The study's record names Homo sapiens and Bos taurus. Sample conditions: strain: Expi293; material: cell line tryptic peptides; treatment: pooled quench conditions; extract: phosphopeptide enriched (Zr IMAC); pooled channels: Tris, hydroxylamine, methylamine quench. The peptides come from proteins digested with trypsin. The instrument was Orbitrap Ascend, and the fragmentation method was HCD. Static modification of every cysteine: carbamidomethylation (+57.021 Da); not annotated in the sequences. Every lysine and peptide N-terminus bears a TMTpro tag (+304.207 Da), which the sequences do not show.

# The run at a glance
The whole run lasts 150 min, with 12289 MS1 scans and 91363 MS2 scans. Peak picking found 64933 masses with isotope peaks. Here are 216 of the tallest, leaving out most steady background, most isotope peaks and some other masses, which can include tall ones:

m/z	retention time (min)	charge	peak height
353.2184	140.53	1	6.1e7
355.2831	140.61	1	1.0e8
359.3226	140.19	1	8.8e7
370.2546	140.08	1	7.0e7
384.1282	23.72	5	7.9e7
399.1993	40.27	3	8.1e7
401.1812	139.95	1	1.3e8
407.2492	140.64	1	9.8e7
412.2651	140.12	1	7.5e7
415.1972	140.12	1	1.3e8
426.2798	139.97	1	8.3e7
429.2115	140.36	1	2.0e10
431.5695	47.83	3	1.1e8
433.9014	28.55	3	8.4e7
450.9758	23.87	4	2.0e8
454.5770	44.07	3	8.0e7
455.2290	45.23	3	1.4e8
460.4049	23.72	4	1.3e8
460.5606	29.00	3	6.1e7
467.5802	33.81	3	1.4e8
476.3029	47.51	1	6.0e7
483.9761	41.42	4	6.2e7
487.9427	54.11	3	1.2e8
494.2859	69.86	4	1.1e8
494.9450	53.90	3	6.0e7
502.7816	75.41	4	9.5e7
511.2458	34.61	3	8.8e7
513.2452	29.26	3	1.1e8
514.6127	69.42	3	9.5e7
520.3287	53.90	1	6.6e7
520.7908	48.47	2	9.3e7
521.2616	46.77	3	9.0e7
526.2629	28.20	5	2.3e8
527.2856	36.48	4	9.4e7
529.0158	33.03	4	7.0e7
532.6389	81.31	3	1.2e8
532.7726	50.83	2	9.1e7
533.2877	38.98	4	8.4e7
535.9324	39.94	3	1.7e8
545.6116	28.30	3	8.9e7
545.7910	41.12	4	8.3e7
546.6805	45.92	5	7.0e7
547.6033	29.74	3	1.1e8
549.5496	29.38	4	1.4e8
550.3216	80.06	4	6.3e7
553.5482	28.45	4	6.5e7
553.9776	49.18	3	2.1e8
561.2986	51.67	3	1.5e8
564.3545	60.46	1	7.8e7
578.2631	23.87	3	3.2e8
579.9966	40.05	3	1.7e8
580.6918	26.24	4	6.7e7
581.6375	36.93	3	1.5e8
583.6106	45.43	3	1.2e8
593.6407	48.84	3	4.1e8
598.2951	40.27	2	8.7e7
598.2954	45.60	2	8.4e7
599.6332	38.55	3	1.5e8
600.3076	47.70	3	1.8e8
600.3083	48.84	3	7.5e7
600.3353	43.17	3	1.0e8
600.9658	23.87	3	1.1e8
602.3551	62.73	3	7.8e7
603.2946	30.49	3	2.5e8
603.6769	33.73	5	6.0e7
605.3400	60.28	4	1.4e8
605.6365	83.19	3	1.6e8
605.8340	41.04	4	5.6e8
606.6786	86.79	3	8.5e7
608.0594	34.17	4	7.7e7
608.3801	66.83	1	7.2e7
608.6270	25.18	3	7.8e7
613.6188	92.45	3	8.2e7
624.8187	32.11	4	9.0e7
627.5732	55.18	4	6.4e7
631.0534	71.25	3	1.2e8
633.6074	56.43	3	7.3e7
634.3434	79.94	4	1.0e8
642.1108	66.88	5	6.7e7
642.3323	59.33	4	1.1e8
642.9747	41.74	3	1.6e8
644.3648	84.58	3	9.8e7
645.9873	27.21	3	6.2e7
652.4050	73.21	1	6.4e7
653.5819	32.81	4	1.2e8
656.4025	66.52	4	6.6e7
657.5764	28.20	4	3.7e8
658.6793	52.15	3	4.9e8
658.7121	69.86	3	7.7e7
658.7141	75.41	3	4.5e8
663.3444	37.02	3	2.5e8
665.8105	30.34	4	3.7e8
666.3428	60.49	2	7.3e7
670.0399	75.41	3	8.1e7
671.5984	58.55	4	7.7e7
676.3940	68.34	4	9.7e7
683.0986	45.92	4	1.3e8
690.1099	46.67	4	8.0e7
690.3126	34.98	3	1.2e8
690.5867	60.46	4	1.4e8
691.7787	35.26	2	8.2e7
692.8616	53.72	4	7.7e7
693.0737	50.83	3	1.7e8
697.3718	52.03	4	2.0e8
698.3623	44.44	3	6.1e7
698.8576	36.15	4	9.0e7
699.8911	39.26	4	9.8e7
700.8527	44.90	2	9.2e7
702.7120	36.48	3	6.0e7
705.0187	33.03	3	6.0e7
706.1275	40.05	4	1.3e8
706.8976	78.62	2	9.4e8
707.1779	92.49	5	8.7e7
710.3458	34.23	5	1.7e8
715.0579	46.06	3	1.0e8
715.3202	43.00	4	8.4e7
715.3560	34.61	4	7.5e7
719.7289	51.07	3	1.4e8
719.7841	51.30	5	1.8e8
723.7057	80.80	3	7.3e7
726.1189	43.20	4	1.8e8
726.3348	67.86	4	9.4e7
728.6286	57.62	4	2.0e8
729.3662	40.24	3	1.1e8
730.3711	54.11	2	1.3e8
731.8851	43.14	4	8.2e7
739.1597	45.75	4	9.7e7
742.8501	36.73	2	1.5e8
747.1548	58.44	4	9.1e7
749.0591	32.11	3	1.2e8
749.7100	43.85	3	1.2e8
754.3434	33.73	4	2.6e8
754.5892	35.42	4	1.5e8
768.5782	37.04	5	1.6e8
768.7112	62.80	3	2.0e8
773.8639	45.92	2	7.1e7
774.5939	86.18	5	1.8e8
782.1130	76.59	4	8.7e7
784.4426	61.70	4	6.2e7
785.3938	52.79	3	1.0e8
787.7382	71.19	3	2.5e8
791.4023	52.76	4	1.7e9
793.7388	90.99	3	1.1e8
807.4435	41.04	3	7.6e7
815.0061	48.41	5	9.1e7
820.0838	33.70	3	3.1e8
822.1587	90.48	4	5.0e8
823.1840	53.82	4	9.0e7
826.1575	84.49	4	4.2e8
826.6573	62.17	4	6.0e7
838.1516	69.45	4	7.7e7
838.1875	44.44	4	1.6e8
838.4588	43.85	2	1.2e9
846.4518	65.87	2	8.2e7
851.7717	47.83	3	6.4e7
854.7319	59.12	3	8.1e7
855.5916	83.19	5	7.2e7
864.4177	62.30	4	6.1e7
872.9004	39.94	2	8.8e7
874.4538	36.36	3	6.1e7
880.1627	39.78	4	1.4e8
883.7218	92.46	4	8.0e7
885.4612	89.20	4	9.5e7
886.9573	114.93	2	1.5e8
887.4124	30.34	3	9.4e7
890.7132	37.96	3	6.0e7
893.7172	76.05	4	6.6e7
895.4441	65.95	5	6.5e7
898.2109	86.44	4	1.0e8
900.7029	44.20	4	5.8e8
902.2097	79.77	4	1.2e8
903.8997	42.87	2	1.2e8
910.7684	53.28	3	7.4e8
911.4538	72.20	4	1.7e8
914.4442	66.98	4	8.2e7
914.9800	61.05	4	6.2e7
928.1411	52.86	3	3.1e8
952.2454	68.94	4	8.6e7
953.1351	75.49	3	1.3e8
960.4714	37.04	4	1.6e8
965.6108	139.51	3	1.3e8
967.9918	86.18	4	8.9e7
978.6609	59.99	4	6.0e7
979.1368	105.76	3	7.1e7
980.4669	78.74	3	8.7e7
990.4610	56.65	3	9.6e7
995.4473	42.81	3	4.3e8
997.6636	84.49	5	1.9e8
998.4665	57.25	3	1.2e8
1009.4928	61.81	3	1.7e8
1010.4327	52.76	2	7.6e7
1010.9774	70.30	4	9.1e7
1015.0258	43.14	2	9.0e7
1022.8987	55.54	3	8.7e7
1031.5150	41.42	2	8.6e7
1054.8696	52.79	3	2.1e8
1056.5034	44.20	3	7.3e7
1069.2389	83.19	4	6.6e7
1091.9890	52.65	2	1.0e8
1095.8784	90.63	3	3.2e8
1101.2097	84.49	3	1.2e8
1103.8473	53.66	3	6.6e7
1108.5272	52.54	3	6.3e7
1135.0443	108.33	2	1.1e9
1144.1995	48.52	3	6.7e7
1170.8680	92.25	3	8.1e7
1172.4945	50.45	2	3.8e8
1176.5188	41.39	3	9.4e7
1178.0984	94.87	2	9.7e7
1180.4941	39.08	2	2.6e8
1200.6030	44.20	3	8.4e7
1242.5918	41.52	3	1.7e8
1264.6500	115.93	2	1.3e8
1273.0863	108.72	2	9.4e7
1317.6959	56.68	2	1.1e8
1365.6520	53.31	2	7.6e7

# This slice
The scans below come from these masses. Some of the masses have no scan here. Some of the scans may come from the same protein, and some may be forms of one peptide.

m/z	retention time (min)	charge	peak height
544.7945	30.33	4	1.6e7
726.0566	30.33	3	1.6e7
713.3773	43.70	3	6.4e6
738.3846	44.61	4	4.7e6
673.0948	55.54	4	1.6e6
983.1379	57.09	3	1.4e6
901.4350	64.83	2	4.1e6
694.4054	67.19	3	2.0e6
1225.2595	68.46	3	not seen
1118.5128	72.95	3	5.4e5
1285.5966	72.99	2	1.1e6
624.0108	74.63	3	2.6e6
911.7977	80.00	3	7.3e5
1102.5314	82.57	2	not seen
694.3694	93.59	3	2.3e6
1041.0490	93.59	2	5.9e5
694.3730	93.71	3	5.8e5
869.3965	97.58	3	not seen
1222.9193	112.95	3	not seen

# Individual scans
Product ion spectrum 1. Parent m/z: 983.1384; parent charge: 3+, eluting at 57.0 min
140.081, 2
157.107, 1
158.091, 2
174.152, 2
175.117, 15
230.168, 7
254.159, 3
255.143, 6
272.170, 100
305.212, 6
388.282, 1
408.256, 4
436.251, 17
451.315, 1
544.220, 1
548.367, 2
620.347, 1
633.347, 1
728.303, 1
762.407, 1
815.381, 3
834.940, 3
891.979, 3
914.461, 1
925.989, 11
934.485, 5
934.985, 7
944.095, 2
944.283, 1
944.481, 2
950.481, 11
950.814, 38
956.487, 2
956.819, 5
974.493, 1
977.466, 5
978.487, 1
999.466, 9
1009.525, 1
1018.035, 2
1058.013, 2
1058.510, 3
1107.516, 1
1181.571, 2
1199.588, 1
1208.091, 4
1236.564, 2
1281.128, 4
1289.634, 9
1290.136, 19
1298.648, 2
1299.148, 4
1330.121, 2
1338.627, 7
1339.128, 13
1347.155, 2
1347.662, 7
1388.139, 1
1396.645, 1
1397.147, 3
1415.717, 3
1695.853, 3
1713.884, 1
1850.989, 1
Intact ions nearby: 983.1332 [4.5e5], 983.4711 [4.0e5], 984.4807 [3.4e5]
Peptide candidates:
1) MPTQSEEEKLS(ph)PSPTTEDPR: 98%
Peak identities: 175.117 y1+, 272.170 y2+, 815.381 y7+, 999.466 y9+, 436.251 b1+, 762.407 b4+, 978.487 b6+, 1107.516 b7+, 1236.564 b8+, 834.940 b9++, 1338.627 b18++, 157.107 y1-H2O+, 158.091 y1-NH3+, 254.159 y2-H2O+, 255.143 y2-NH3+, 1181.571 y11-H3PO4+, 925.989 b11-H3PO4++, 1018.035 b13-H3PO4++, 1058.013 b13-H2O++, 1058.510 b13-NH3++, 1208.091 b16-NH3++, 1289.634 b18-H3PO4++, 1330.121 b18-NH3++, 408.256 a1+, 950.481 p-H3PO4+++, 977.466 p-NH3+++, 544.220 internal PTTED, 305.212 tag ion, 1290.136 b18-H3PO4++ isotope, 1339.128 b18++ isotope

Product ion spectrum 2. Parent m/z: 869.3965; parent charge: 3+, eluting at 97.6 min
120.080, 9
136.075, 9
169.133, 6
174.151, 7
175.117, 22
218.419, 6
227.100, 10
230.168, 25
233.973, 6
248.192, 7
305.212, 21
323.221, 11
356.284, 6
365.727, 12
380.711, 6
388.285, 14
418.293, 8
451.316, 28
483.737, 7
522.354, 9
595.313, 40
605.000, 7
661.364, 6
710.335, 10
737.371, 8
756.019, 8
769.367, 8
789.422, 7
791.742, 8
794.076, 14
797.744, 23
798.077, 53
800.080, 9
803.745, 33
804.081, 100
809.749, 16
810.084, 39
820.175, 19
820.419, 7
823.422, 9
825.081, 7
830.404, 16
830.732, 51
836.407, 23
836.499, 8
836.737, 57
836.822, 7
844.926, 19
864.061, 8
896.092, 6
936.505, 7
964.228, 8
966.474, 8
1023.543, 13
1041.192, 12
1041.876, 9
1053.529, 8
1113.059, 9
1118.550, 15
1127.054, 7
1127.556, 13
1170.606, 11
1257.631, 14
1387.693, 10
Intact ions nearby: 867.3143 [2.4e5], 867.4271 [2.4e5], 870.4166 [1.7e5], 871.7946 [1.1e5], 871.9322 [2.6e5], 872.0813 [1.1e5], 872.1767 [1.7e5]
Peptide candidates:
1) RS(ph)SIS(ph)SHESFSILDSGIYR with an M+1 precursor: 30%
2) RS(ph)SISS(ph)HESFSILDSGIYR with an M+1 precursor: 25%
3) RSS(ph)IS(ph)SHESFSILDSGIYR with an M+1 precursor: 20%
4) RSS(ph)ISS(ph)HESFSILDSGIYR with an M+1 precursor: 15%
Peak identities (first sequence): 175.117 y1+, 595.313 y5+, 710.335 y6+, 823.422 y7+, 936.505 y8+, 1023.543 y9+, 1170.606 y10+, 1257.631 y11+, 365.727 b4-H3PO4++, 836.407 p-H3PO4+++, 120.080 imm(F), 136.075 imm(Y), 305.212 tag ion, 836.737 p-H3PO4+++ isotope

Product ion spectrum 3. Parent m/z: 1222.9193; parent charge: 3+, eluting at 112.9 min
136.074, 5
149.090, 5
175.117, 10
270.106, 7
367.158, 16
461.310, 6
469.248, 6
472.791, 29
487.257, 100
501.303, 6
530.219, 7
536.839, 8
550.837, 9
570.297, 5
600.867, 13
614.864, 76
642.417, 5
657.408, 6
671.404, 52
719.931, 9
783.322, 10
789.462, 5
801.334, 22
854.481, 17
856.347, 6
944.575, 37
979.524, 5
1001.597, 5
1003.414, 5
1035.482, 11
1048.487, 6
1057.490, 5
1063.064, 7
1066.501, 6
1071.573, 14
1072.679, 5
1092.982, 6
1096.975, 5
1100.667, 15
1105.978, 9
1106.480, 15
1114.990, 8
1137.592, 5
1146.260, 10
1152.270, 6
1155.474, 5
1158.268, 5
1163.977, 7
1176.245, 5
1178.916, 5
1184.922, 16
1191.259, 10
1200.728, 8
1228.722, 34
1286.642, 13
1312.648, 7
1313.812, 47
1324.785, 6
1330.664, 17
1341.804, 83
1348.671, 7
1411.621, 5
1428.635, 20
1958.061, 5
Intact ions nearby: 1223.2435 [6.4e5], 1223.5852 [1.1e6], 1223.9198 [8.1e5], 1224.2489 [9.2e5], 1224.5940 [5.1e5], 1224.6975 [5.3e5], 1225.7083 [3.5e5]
Peptide candidates: unidentified

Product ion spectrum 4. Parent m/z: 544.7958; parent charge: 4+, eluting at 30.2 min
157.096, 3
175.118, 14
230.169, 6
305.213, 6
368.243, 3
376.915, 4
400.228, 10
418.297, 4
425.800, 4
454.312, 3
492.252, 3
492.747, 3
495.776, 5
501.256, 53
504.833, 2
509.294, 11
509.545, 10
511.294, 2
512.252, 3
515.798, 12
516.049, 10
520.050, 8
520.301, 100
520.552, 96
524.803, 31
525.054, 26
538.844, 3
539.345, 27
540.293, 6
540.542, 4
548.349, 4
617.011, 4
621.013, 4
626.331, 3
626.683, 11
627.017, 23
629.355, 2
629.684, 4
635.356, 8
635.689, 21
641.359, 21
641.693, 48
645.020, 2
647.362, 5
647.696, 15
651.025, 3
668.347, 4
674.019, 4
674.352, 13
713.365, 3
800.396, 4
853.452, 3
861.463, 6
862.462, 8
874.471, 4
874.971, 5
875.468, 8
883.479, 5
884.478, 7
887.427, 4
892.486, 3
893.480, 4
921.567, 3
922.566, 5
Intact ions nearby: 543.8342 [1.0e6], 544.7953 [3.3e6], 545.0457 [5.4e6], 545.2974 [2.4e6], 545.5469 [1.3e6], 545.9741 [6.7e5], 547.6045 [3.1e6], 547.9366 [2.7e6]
Peptide candidates:
1) LKGTS(ph)PSSSSRPQR: 95%
Peak identities: 175.118 y1+, 400.228 y3+, 501.256 y9++, 418.297 b1+, 425.800 b2++, 454.312 b3++, 504.833 b4++, 626.331 y5-NH3+, 713.365 y6-NH3+, 800.396 y7-NH3+, 887.427 y8-NH3+, 492.252 y9-H2O++, 492.747 y9-NH3++, 539.345 b5-H3PO4++, 520.301 p-H3PO4++++, 540.293 p-H2O++++, 540.542 p-NH3++++, 305.213 tag ion, 520.552 p-H3PO4++++ isotope

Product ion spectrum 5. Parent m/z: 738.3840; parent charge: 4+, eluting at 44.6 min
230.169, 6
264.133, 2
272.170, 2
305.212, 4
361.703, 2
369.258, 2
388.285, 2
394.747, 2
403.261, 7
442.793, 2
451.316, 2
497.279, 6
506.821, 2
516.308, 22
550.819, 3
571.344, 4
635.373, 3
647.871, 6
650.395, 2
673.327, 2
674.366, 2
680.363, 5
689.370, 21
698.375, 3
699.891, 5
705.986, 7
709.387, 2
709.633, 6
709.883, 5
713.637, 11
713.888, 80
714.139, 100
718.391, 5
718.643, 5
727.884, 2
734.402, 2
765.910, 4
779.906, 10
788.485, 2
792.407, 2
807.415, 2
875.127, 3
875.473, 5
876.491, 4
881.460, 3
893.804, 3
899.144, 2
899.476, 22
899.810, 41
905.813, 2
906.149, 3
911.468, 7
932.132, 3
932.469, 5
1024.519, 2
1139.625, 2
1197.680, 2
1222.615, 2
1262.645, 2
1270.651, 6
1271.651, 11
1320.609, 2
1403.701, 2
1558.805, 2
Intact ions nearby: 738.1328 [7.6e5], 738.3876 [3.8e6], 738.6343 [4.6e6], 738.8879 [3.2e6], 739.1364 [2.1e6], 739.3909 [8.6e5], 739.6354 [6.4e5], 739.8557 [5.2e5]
Peptide candidates:
1) KFQEQECPPS(ph)PEPTRK: 99%
Peak identities: 451.316 y1+, 403.261 y4++, 516.308 y6++, 369.258 b1++, 442.793 b2++, 506.821 b3++, 571.344 b4++, 635.373 b5++, 699.891 b6++, 1558.805 b7+, 779.906 b7++, 788.485 y4-NH3+, 394.747 y4-NH3++, 550.819 y7-H3PO4++, 1197.680 y8-H3PO4+, 647.871 y9-H3PO4++, 727.884 y10-H3PO4++, 792.407 y11-H3PO4++, 911.468 b10-H3PO4++, 1024.519 b12-H3PO4++, 713.888 p-H3PO4++++, 305.212 tag ion, 714.139 p-H3PO4++++ isotope

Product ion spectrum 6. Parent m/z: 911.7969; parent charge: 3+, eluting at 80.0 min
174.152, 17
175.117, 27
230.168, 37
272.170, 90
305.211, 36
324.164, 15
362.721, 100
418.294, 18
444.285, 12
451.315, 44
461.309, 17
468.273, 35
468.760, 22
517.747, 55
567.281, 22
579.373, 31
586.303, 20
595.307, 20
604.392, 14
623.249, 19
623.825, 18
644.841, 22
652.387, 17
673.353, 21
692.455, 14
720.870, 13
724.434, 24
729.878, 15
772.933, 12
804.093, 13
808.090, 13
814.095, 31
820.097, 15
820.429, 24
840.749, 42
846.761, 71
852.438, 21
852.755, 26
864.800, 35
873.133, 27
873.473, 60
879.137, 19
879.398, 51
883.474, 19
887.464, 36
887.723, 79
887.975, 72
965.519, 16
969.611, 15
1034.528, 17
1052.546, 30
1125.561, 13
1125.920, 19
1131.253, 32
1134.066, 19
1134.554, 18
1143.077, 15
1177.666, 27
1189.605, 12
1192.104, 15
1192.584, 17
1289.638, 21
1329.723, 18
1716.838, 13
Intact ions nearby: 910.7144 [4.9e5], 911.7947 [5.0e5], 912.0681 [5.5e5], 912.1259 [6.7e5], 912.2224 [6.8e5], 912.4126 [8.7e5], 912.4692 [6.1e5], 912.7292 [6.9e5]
Peptide candidates:
1) YPTEGISHVTS(ph)PSSDVIQK: 85%
2) YPTEGISHVT(ph)SPSSDVIQK: 10%
Peak identities (first sequence): 451.315 y1+, 579.373 y2+, 692.455 y3+, 1177.666 y8+, 468.273 b1+, 852.438 b5+, 965.519 b6+, 1052.546 b7+, 1189.605 b8+, 595.307 b8++, 644.841 b9++, 586.303 b8-H2O++, 729.878 b11-H3PO4++, 879.137 p-H3PO4+++, 305.211 tag ion

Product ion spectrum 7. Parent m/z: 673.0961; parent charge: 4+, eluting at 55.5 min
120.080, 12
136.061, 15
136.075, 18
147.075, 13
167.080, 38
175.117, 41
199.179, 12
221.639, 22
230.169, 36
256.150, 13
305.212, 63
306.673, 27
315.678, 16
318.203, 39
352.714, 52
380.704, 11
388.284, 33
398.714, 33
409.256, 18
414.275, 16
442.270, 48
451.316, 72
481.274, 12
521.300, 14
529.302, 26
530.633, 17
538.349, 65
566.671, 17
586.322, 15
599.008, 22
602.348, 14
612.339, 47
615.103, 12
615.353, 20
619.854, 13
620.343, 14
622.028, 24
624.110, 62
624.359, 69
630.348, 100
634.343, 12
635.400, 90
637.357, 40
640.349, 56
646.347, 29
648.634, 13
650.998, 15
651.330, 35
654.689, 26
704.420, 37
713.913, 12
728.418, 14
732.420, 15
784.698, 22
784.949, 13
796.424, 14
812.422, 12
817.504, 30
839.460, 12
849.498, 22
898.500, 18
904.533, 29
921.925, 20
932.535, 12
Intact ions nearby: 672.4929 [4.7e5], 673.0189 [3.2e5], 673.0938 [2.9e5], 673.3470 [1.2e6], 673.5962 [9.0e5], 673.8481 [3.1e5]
Peptide candidates:
1) HSTPS(ph)PTKYSLS(ph)PSK: 95%
Peak identities: 451.316 y1+, 538.349 y2+, 635.400 y3+, 318.203 y3++, 442.270 b1+, 221.639 b1++, 529.302 b2+, 630.348 b3+, 315.678 b3++, 704.420 y4-H3PO4+, 352.714 y4-H3PO4++, 817.504 y5-H3PO4+, 409.256 y5-H3PO4++, 904.533 y6-H3PO4+, 849.498 y10-H3PO4++, 256.150 b2-H2O++, 612.339 b3-H2O+, 306.673 b3-H2O++, 796.424 b5-H3PO4+, 398.714 b5-H3PO4++, 713.913 b8-H3PO4++, 414.275 a1+, 602.348 a3+, 136.075 imm(Y), 305.212 tag ion

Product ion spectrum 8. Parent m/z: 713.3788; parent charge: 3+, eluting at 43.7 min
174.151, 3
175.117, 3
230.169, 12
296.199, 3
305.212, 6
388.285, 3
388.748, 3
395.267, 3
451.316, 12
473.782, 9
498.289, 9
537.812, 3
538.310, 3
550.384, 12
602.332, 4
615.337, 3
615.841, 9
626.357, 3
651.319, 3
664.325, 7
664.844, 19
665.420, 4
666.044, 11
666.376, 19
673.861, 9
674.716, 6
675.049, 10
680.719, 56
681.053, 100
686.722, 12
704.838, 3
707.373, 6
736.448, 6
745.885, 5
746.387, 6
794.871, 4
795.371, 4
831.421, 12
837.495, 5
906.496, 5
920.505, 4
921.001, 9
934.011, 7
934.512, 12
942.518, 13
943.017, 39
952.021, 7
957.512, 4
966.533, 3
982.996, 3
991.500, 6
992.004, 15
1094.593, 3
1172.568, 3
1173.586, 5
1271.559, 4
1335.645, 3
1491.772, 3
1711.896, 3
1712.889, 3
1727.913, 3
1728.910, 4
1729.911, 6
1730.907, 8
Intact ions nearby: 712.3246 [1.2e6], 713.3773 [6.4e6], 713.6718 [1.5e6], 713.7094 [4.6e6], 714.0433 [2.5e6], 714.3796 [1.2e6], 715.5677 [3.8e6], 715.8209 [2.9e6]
Peptide candidates:
1) TLTRTS(ph)QETADVK: 60%
2) TLTRT(ph)SQETADVK: 30%
3) T(ph)LTRTSQETADVK: 5%
Peak identities (first sequence): 451.316 y1+, 550.384 y2+, 736.448 y4+, 837.495 y5+, 966.533 y6+, 1094.593 y7+, 388.748 b4++, 651.319 b8++, 794.871 b11++, 473.782 b6-H3PO4++, 537.812 b7-H3PO4++, 602.332 b8-H3PO4++, 745.885 b11-H3PO4++, 680.719 p-H3PO4+++, 707.373 p-H2O+++, 305.212 tag ion, 538.310 b7-H3PO4++ isotope, 681.053 p-H3PO4+++ isotope, 746.387 b11-H3PO4++ isotope, 795.371 b11++ isotope

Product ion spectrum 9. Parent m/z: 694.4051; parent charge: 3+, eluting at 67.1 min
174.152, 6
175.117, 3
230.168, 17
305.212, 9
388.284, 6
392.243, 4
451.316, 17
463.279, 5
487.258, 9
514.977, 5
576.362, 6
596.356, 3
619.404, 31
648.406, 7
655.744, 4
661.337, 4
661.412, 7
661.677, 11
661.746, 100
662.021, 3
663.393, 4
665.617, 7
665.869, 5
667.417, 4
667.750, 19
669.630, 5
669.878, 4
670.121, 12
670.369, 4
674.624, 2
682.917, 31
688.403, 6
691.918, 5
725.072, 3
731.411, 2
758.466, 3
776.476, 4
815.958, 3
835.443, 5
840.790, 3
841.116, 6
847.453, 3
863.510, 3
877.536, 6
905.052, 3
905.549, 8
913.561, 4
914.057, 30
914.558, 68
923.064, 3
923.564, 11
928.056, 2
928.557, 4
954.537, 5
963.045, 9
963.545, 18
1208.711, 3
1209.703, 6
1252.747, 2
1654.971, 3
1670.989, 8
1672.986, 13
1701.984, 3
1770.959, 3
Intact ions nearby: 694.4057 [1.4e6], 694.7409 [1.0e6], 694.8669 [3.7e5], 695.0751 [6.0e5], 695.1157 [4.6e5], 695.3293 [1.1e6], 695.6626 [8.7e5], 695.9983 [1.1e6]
Peptide candidates:
1) SALSLSKS(ph)PAK: 99%
Peak identities: 451.316 y1+, 619.404 y3+, 392.243 b1+, 463.279 b2+, 576.362 b3+, 663.393 b4+, 776.476 b5+, 863.510 b6+, 648.406 b7++, 758.466 b5-H2O+, 682.917 b8-H3PO4++, 661.746 p-H3PO4+++, 688.403 p-H2O+++, 305.212 tag ion

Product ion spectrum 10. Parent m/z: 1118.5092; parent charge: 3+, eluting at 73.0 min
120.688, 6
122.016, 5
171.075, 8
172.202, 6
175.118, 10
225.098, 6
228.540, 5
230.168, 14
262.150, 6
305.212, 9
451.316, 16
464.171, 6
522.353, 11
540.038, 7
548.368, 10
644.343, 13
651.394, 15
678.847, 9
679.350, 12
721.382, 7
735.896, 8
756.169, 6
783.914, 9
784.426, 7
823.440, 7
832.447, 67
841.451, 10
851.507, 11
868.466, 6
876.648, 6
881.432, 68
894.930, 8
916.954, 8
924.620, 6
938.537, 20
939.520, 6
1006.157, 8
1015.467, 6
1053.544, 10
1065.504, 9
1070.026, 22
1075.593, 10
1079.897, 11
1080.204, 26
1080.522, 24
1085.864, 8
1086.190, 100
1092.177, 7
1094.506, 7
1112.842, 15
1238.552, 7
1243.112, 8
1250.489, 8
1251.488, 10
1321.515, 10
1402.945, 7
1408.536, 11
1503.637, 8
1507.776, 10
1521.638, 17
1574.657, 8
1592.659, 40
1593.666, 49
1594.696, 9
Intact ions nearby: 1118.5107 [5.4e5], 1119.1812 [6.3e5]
Peptide candidates: no reliable match

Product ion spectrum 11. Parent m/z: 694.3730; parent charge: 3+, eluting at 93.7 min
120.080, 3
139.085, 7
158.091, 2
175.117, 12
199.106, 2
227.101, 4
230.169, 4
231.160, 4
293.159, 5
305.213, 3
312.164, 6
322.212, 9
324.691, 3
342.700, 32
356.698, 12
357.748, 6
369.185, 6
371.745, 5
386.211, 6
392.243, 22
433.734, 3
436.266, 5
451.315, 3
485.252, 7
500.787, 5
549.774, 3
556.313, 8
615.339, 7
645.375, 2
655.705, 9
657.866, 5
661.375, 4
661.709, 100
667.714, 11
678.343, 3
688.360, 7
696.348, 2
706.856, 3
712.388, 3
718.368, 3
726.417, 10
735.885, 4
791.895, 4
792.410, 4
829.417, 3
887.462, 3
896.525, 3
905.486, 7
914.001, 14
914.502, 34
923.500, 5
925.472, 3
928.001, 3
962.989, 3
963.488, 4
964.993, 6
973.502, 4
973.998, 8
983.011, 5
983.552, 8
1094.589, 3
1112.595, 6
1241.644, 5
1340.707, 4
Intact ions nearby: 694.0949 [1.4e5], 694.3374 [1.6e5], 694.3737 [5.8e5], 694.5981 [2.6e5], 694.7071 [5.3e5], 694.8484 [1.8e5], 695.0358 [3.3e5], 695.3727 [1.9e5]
Peptide candidates:
1) RLS(ph)VEESGLGLGLGPGR: 99%
Peak identities: 175.117 y1+, 386.211 y4+, 556.313 y6+, 726.417 y8+, 896.525 y10+, 983.552 y11+, 1112.595 y12+, 1241.644 y13+, 1340.707 y14+, 231.160 b1++, 485.252 b5++, 549.774 b6++, 678.343 b9++, 706.856 b10++, 791.895 b12++, 925.472 b15++, 158.091 y1-NH3+, 312.164 y3-NH3+, 369.185 y4-NH3+, 1094.589 y12-H2O+, 322.212 b3-H3PO4++, 371.745 b4-H3PO4++, 436.266 b5-H3PO4++, 500.787 b6-H3PO4++, 657.866 b10-H3PO4++, 661.709 p-H3PO4+++, 688.360 p-H2O+++, 305.213 tag ion

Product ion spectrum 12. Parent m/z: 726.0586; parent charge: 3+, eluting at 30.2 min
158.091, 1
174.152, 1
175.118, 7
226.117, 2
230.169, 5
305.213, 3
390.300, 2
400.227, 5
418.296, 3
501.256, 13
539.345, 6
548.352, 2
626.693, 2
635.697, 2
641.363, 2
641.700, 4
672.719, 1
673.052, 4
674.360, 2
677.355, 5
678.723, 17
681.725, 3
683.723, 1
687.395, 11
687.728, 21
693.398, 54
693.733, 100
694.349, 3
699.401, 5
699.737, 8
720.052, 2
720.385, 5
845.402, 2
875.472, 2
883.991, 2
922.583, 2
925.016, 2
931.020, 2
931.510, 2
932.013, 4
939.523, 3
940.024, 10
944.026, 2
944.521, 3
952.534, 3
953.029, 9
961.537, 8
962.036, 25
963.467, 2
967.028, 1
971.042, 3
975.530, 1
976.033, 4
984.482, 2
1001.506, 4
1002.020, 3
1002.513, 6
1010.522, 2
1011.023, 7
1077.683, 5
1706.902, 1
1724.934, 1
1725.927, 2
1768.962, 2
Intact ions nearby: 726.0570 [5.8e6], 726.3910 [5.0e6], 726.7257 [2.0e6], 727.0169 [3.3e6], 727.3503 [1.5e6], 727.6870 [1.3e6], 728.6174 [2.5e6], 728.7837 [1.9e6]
Same neutral mass as scan 4, at another charge and at about the same time. Recurring here: that scan's b1+, y1+, y3+ and y9++.
Peptide candidates:
1) LKGTS(ph)PSSSSRPQR: 85%
Peak identities: 175.118 y1+, 400.227 y3+, 1001.506 y9+, 501.256 y9++, 418.296 b1+, 158.091 y1-NH3+, 984.482 y9-NH3+, 1077.683 b5-H3PO4+, 539.345 b5-H3PO4++, 952.534 b13-H3PO4++, 390.300 a1+, 693.398 p-H3PO4+++, 720.052 p-H2O+++, 720.385 p-NH3+++, 305.213 tag ion, 693.733 p-H3PO4+++ isotope

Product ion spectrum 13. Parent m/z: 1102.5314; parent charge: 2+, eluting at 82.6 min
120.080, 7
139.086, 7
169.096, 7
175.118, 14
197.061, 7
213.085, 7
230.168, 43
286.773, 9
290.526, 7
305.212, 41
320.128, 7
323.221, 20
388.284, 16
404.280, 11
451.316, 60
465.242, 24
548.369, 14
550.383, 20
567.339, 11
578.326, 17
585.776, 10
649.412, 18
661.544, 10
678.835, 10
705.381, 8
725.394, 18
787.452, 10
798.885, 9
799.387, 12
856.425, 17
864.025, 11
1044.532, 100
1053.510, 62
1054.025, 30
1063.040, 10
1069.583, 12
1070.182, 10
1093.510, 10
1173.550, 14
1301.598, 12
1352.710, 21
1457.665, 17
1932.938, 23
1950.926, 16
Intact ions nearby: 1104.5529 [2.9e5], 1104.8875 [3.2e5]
Peptide candidates:
1) CIFMSETQSS(ph)PTK: 85%
2) CIFMSETQS(ph)SPTK: 10%
Peak identities (first sequence): 451.316 y1+, 649.412 y3+, 465.242 b1+, 578.326 b2+, 725.394 b3+, 856.425 b4+, 1173.550 b7+, 1301.598 b8+, 799.387 y4-NH3+, 1457.665 b10-H3PO4+, 1093.510 p-H2O++, 120.080 imm(F), 305.212 tag ion

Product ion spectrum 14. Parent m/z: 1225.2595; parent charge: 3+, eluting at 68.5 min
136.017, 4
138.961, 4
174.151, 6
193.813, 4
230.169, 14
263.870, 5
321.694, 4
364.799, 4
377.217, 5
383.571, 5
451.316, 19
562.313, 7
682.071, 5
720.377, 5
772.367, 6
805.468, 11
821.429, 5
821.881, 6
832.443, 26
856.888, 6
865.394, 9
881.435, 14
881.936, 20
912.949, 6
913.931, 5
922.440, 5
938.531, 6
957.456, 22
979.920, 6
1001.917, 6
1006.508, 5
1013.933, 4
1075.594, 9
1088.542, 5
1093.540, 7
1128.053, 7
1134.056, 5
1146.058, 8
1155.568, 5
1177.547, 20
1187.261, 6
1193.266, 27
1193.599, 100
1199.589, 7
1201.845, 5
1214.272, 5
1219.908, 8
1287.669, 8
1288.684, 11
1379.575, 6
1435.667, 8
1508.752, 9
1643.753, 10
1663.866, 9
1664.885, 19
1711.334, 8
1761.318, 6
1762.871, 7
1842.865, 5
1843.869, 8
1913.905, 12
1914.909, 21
Peptide candidates: none found

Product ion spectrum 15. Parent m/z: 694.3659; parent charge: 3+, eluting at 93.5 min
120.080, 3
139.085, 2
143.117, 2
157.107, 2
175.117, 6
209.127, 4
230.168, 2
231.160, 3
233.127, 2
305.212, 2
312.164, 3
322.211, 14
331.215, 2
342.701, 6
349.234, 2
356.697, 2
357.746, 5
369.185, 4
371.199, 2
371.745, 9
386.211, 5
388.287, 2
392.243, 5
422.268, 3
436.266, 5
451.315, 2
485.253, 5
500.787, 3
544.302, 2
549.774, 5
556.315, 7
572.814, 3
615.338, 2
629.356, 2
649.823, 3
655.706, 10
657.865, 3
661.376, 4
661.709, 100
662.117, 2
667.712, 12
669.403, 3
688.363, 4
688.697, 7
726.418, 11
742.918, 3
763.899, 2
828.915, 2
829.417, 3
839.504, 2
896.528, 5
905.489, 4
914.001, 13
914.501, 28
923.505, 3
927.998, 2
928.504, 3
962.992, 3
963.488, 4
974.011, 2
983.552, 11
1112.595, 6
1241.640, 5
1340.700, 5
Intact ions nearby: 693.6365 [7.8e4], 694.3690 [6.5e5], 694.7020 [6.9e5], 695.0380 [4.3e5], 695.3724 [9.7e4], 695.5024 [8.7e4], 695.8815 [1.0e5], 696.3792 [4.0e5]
Same precursor as scan 11 and at about the same time. Shared peaks include scan 11's y4+, y6+, y8+, y10+, y11+, y12+, y13+ and y14+.
Peptide candidates:
1) RLS(ph)VEESGLGLGLGPGR: 99%
Peak identities: 175.117 y1+, 386.211 y4+, 556.315 y6+, 669.403 y7+, 726.418 y8+, 839.504 y9+, 896.528 y10+, 983.552 y11+, 1112.595 y12+, 1241.640 y13+, 1340.700 y14+, 231.160 b1++, 371.199 b3++, 485.253 b5++, 549.774 b6++, 157.107 y1-H2O+, 312.164 y3-NH3+, 369.185 y4-NH3+, 322.211 b3-H3PO4++, 371.745 b4-H3PO4++, 436.266 b5-H3PO4++, 500.787 b6-H3PO4++, 544.302 b7-H3PO4++, 572.814 b8-H3PO4++, 629.356 b9-H3PO4++, 657.865 b10-H3PO4++, 742.918 b12-H3PO4++, 661.709 p-H3PO4+++, 688.363 p-H2O+++, 688.697 p-NH3+++, 305.212 tag ion

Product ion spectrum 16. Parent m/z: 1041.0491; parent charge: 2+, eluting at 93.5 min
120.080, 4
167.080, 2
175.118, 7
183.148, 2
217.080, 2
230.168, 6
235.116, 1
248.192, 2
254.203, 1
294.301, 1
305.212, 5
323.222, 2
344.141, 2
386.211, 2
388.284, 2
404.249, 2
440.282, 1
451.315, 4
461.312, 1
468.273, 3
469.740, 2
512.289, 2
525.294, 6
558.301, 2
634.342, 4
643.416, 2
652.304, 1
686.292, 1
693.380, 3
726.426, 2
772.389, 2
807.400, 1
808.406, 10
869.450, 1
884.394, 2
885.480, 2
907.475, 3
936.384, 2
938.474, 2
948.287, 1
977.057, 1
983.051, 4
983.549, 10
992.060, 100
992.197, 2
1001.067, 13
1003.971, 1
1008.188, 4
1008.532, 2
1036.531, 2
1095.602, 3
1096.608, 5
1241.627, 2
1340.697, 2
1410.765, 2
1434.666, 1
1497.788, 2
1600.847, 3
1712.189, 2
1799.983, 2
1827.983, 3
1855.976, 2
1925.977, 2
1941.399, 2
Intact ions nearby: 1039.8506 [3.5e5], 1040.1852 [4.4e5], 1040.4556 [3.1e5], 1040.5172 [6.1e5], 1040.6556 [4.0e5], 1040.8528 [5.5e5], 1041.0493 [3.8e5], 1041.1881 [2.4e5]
Same neutral mass as scan 15, at another charge and at about the same time. Shared peaks include scan 15's y1+, y4+, y8+, y11+, y13+ and y14+.
Peptide candidates:
1) RLS(ph)VEESGLGLGLGPGR: 90%
Peak identities: 175.118 y1+, 386.211 y4+, 726.426 y8+, 983.549 y11+, 1241.627 y13+, 1340.697 y14+, 461.312 b1+, 643.416 b3-H3PO4+, 992.060 p-H3PO4++, 217.080 internal ES, 305.212 tag ion

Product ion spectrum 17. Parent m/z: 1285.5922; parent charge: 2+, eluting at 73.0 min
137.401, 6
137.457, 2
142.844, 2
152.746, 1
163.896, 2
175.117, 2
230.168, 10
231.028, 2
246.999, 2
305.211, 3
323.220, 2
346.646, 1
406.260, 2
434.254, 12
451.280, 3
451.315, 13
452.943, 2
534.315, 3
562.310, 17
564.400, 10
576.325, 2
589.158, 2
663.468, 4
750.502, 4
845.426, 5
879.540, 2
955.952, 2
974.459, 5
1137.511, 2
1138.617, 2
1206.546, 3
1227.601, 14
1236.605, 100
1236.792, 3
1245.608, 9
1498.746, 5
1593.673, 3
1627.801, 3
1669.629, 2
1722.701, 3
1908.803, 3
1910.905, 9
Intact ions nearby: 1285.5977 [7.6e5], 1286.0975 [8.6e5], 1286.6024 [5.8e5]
Peptide candidates:
1) EQPGEEYS(ph)EEEESVLK: 99%
Peak identities: 451.315 y1+, 564.400 y2+, 663.468 y3+, 750.502 y4+, 879.540 y5+, 434.254 b1+, 562.310 b2+, 845.426 b5+, 974.459 b6+, 1498.746 y10-H3PO4+, 1627.801 y11-H3PO4+, 1910.905 y14-H3PO4+, 955.952 y14-H3PO4++, 1206.546 b8-H3PO4+, 1593.673 b11-H3PO4+, 1908.803 b14-H3PO4+, 406.260 a1+, 534.315 a2+, 1236.605 p-H3PO4++, 305.211 tag ion

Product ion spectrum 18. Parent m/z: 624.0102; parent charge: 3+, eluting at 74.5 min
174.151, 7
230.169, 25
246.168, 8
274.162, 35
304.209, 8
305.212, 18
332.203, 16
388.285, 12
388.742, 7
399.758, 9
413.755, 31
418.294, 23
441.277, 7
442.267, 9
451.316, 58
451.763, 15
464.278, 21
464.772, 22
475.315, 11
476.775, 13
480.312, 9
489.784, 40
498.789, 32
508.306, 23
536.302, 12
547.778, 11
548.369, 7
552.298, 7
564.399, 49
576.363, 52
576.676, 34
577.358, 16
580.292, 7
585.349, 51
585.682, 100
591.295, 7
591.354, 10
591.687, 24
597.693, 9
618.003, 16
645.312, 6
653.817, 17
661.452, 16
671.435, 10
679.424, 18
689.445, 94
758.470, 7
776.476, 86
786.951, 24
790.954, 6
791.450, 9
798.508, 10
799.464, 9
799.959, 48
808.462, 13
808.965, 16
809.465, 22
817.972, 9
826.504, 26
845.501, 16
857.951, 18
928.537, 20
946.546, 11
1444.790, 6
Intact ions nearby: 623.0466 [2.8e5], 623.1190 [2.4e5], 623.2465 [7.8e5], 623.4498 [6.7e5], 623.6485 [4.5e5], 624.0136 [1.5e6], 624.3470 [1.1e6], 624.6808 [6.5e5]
Peptide candidates:
1) IGTLHTS(ph)PDLK: 99%
Peak identities: 451.316 y1+, 564.399 y2+, 679.424 y3+, 776.476 y4+, 388.742 y4++, 591.295 y7++, 418.294 b1+, 475.315 b2+, 576.363 b3+, 689.445 b4+, 826.504 b5+, 413.755 b5++, 464.278 b6++, 547.778 b7++, 653.817 b9++, 758.470 y4-H2O+, 845.501 y5-H3PO4+, 946.546 y6-H3PO4+, 671.435 b4-H2O+, 498.789 b7-H3PO4++, 548.369 a3+, 661.452 a4+, 798.508 a5+, 591.354 p-H3PO4+++, 618.003 p-H2O+++, 305.212 tag ion

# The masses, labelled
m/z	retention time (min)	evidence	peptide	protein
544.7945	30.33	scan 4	LKGTS(ph)PSSSSRPQR	NUP93
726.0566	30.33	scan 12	LKGTS(ph)PSSSSRPQR	NUP93
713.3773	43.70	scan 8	TLTRTS(ph)QETADVK (site uncertain)	NUP93
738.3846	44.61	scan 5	KFQEQECPPS(ph)PEPTRK	RRAS2
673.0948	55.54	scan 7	HSTPS(ph)PTKYSLS(ph)PSK	RGPD3 (or a close relative)
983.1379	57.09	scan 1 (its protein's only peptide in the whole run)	MPTQSEEEKLS(ph)PSPTTEDPR	MTA3 (rests on one peptide)
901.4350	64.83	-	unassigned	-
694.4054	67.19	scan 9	SALSLSKS(ph)PAK	RGPD3 (or a close relative)
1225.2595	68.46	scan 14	unassigned	-
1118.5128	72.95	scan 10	unassigned	-
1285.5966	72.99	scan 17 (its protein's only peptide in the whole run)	EQPGEEYS(ph)EEEESVLK	NEK1 (rests on one peptide)
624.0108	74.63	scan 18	IGTLHTS(ph)PDLK	HPS5
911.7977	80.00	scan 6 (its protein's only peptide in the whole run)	YPTEGISHVTS(ph)PSSDVIQK (site uncertain)	CEP85 (rests on one peptide)
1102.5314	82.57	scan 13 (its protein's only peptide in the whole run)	CIFMSETQSS(ph)PTK (site uncertain)	PIAS2 (rests on one peptide)
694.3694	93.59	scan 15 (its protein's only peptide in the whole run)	RLS(ph)VEESGLGLGLGPGR	SOWAHA (rests on one peptide)
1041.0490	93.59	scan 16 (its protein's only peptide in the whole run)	RLS(ph)VEESGLGLGLGPGR	SOWAHA (rests on one peptide)
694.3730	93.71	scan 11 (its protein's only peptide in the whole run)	RLS(ph)VEESGLGLGLGPGR	SOWAHA (rests on one peptide)
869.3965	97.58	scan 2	RS(ph)SIS(ph)SHESFSILDSGIYR with an M+1 precursor (site uncertain)	HPS5
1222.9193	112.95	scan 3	unassigned	-

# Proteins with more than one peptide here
- Scans 2 and 18: 2 peptides of BLOC-2 complex member HPS5 (HPS5, Q9UPZ3). These scans cover residues 435-453 and 557-567 of its 1129 residues.
- Scans 4, 8 and 12: 2 peptides of Nuclear pore complex protein Nup93 (NUP93, Q8N1F7). These scans cover residues 47-59 and 763-776 of its 819 residues.
- Scans 7 and 9: 2 peptides of RanBP2-like and GRIP domain-containing protein 3 (RGPD3, A6NKT7). These scans cover residues 778-792 and 1298-1308 of its 1758 residues. Each could also come from a close relative.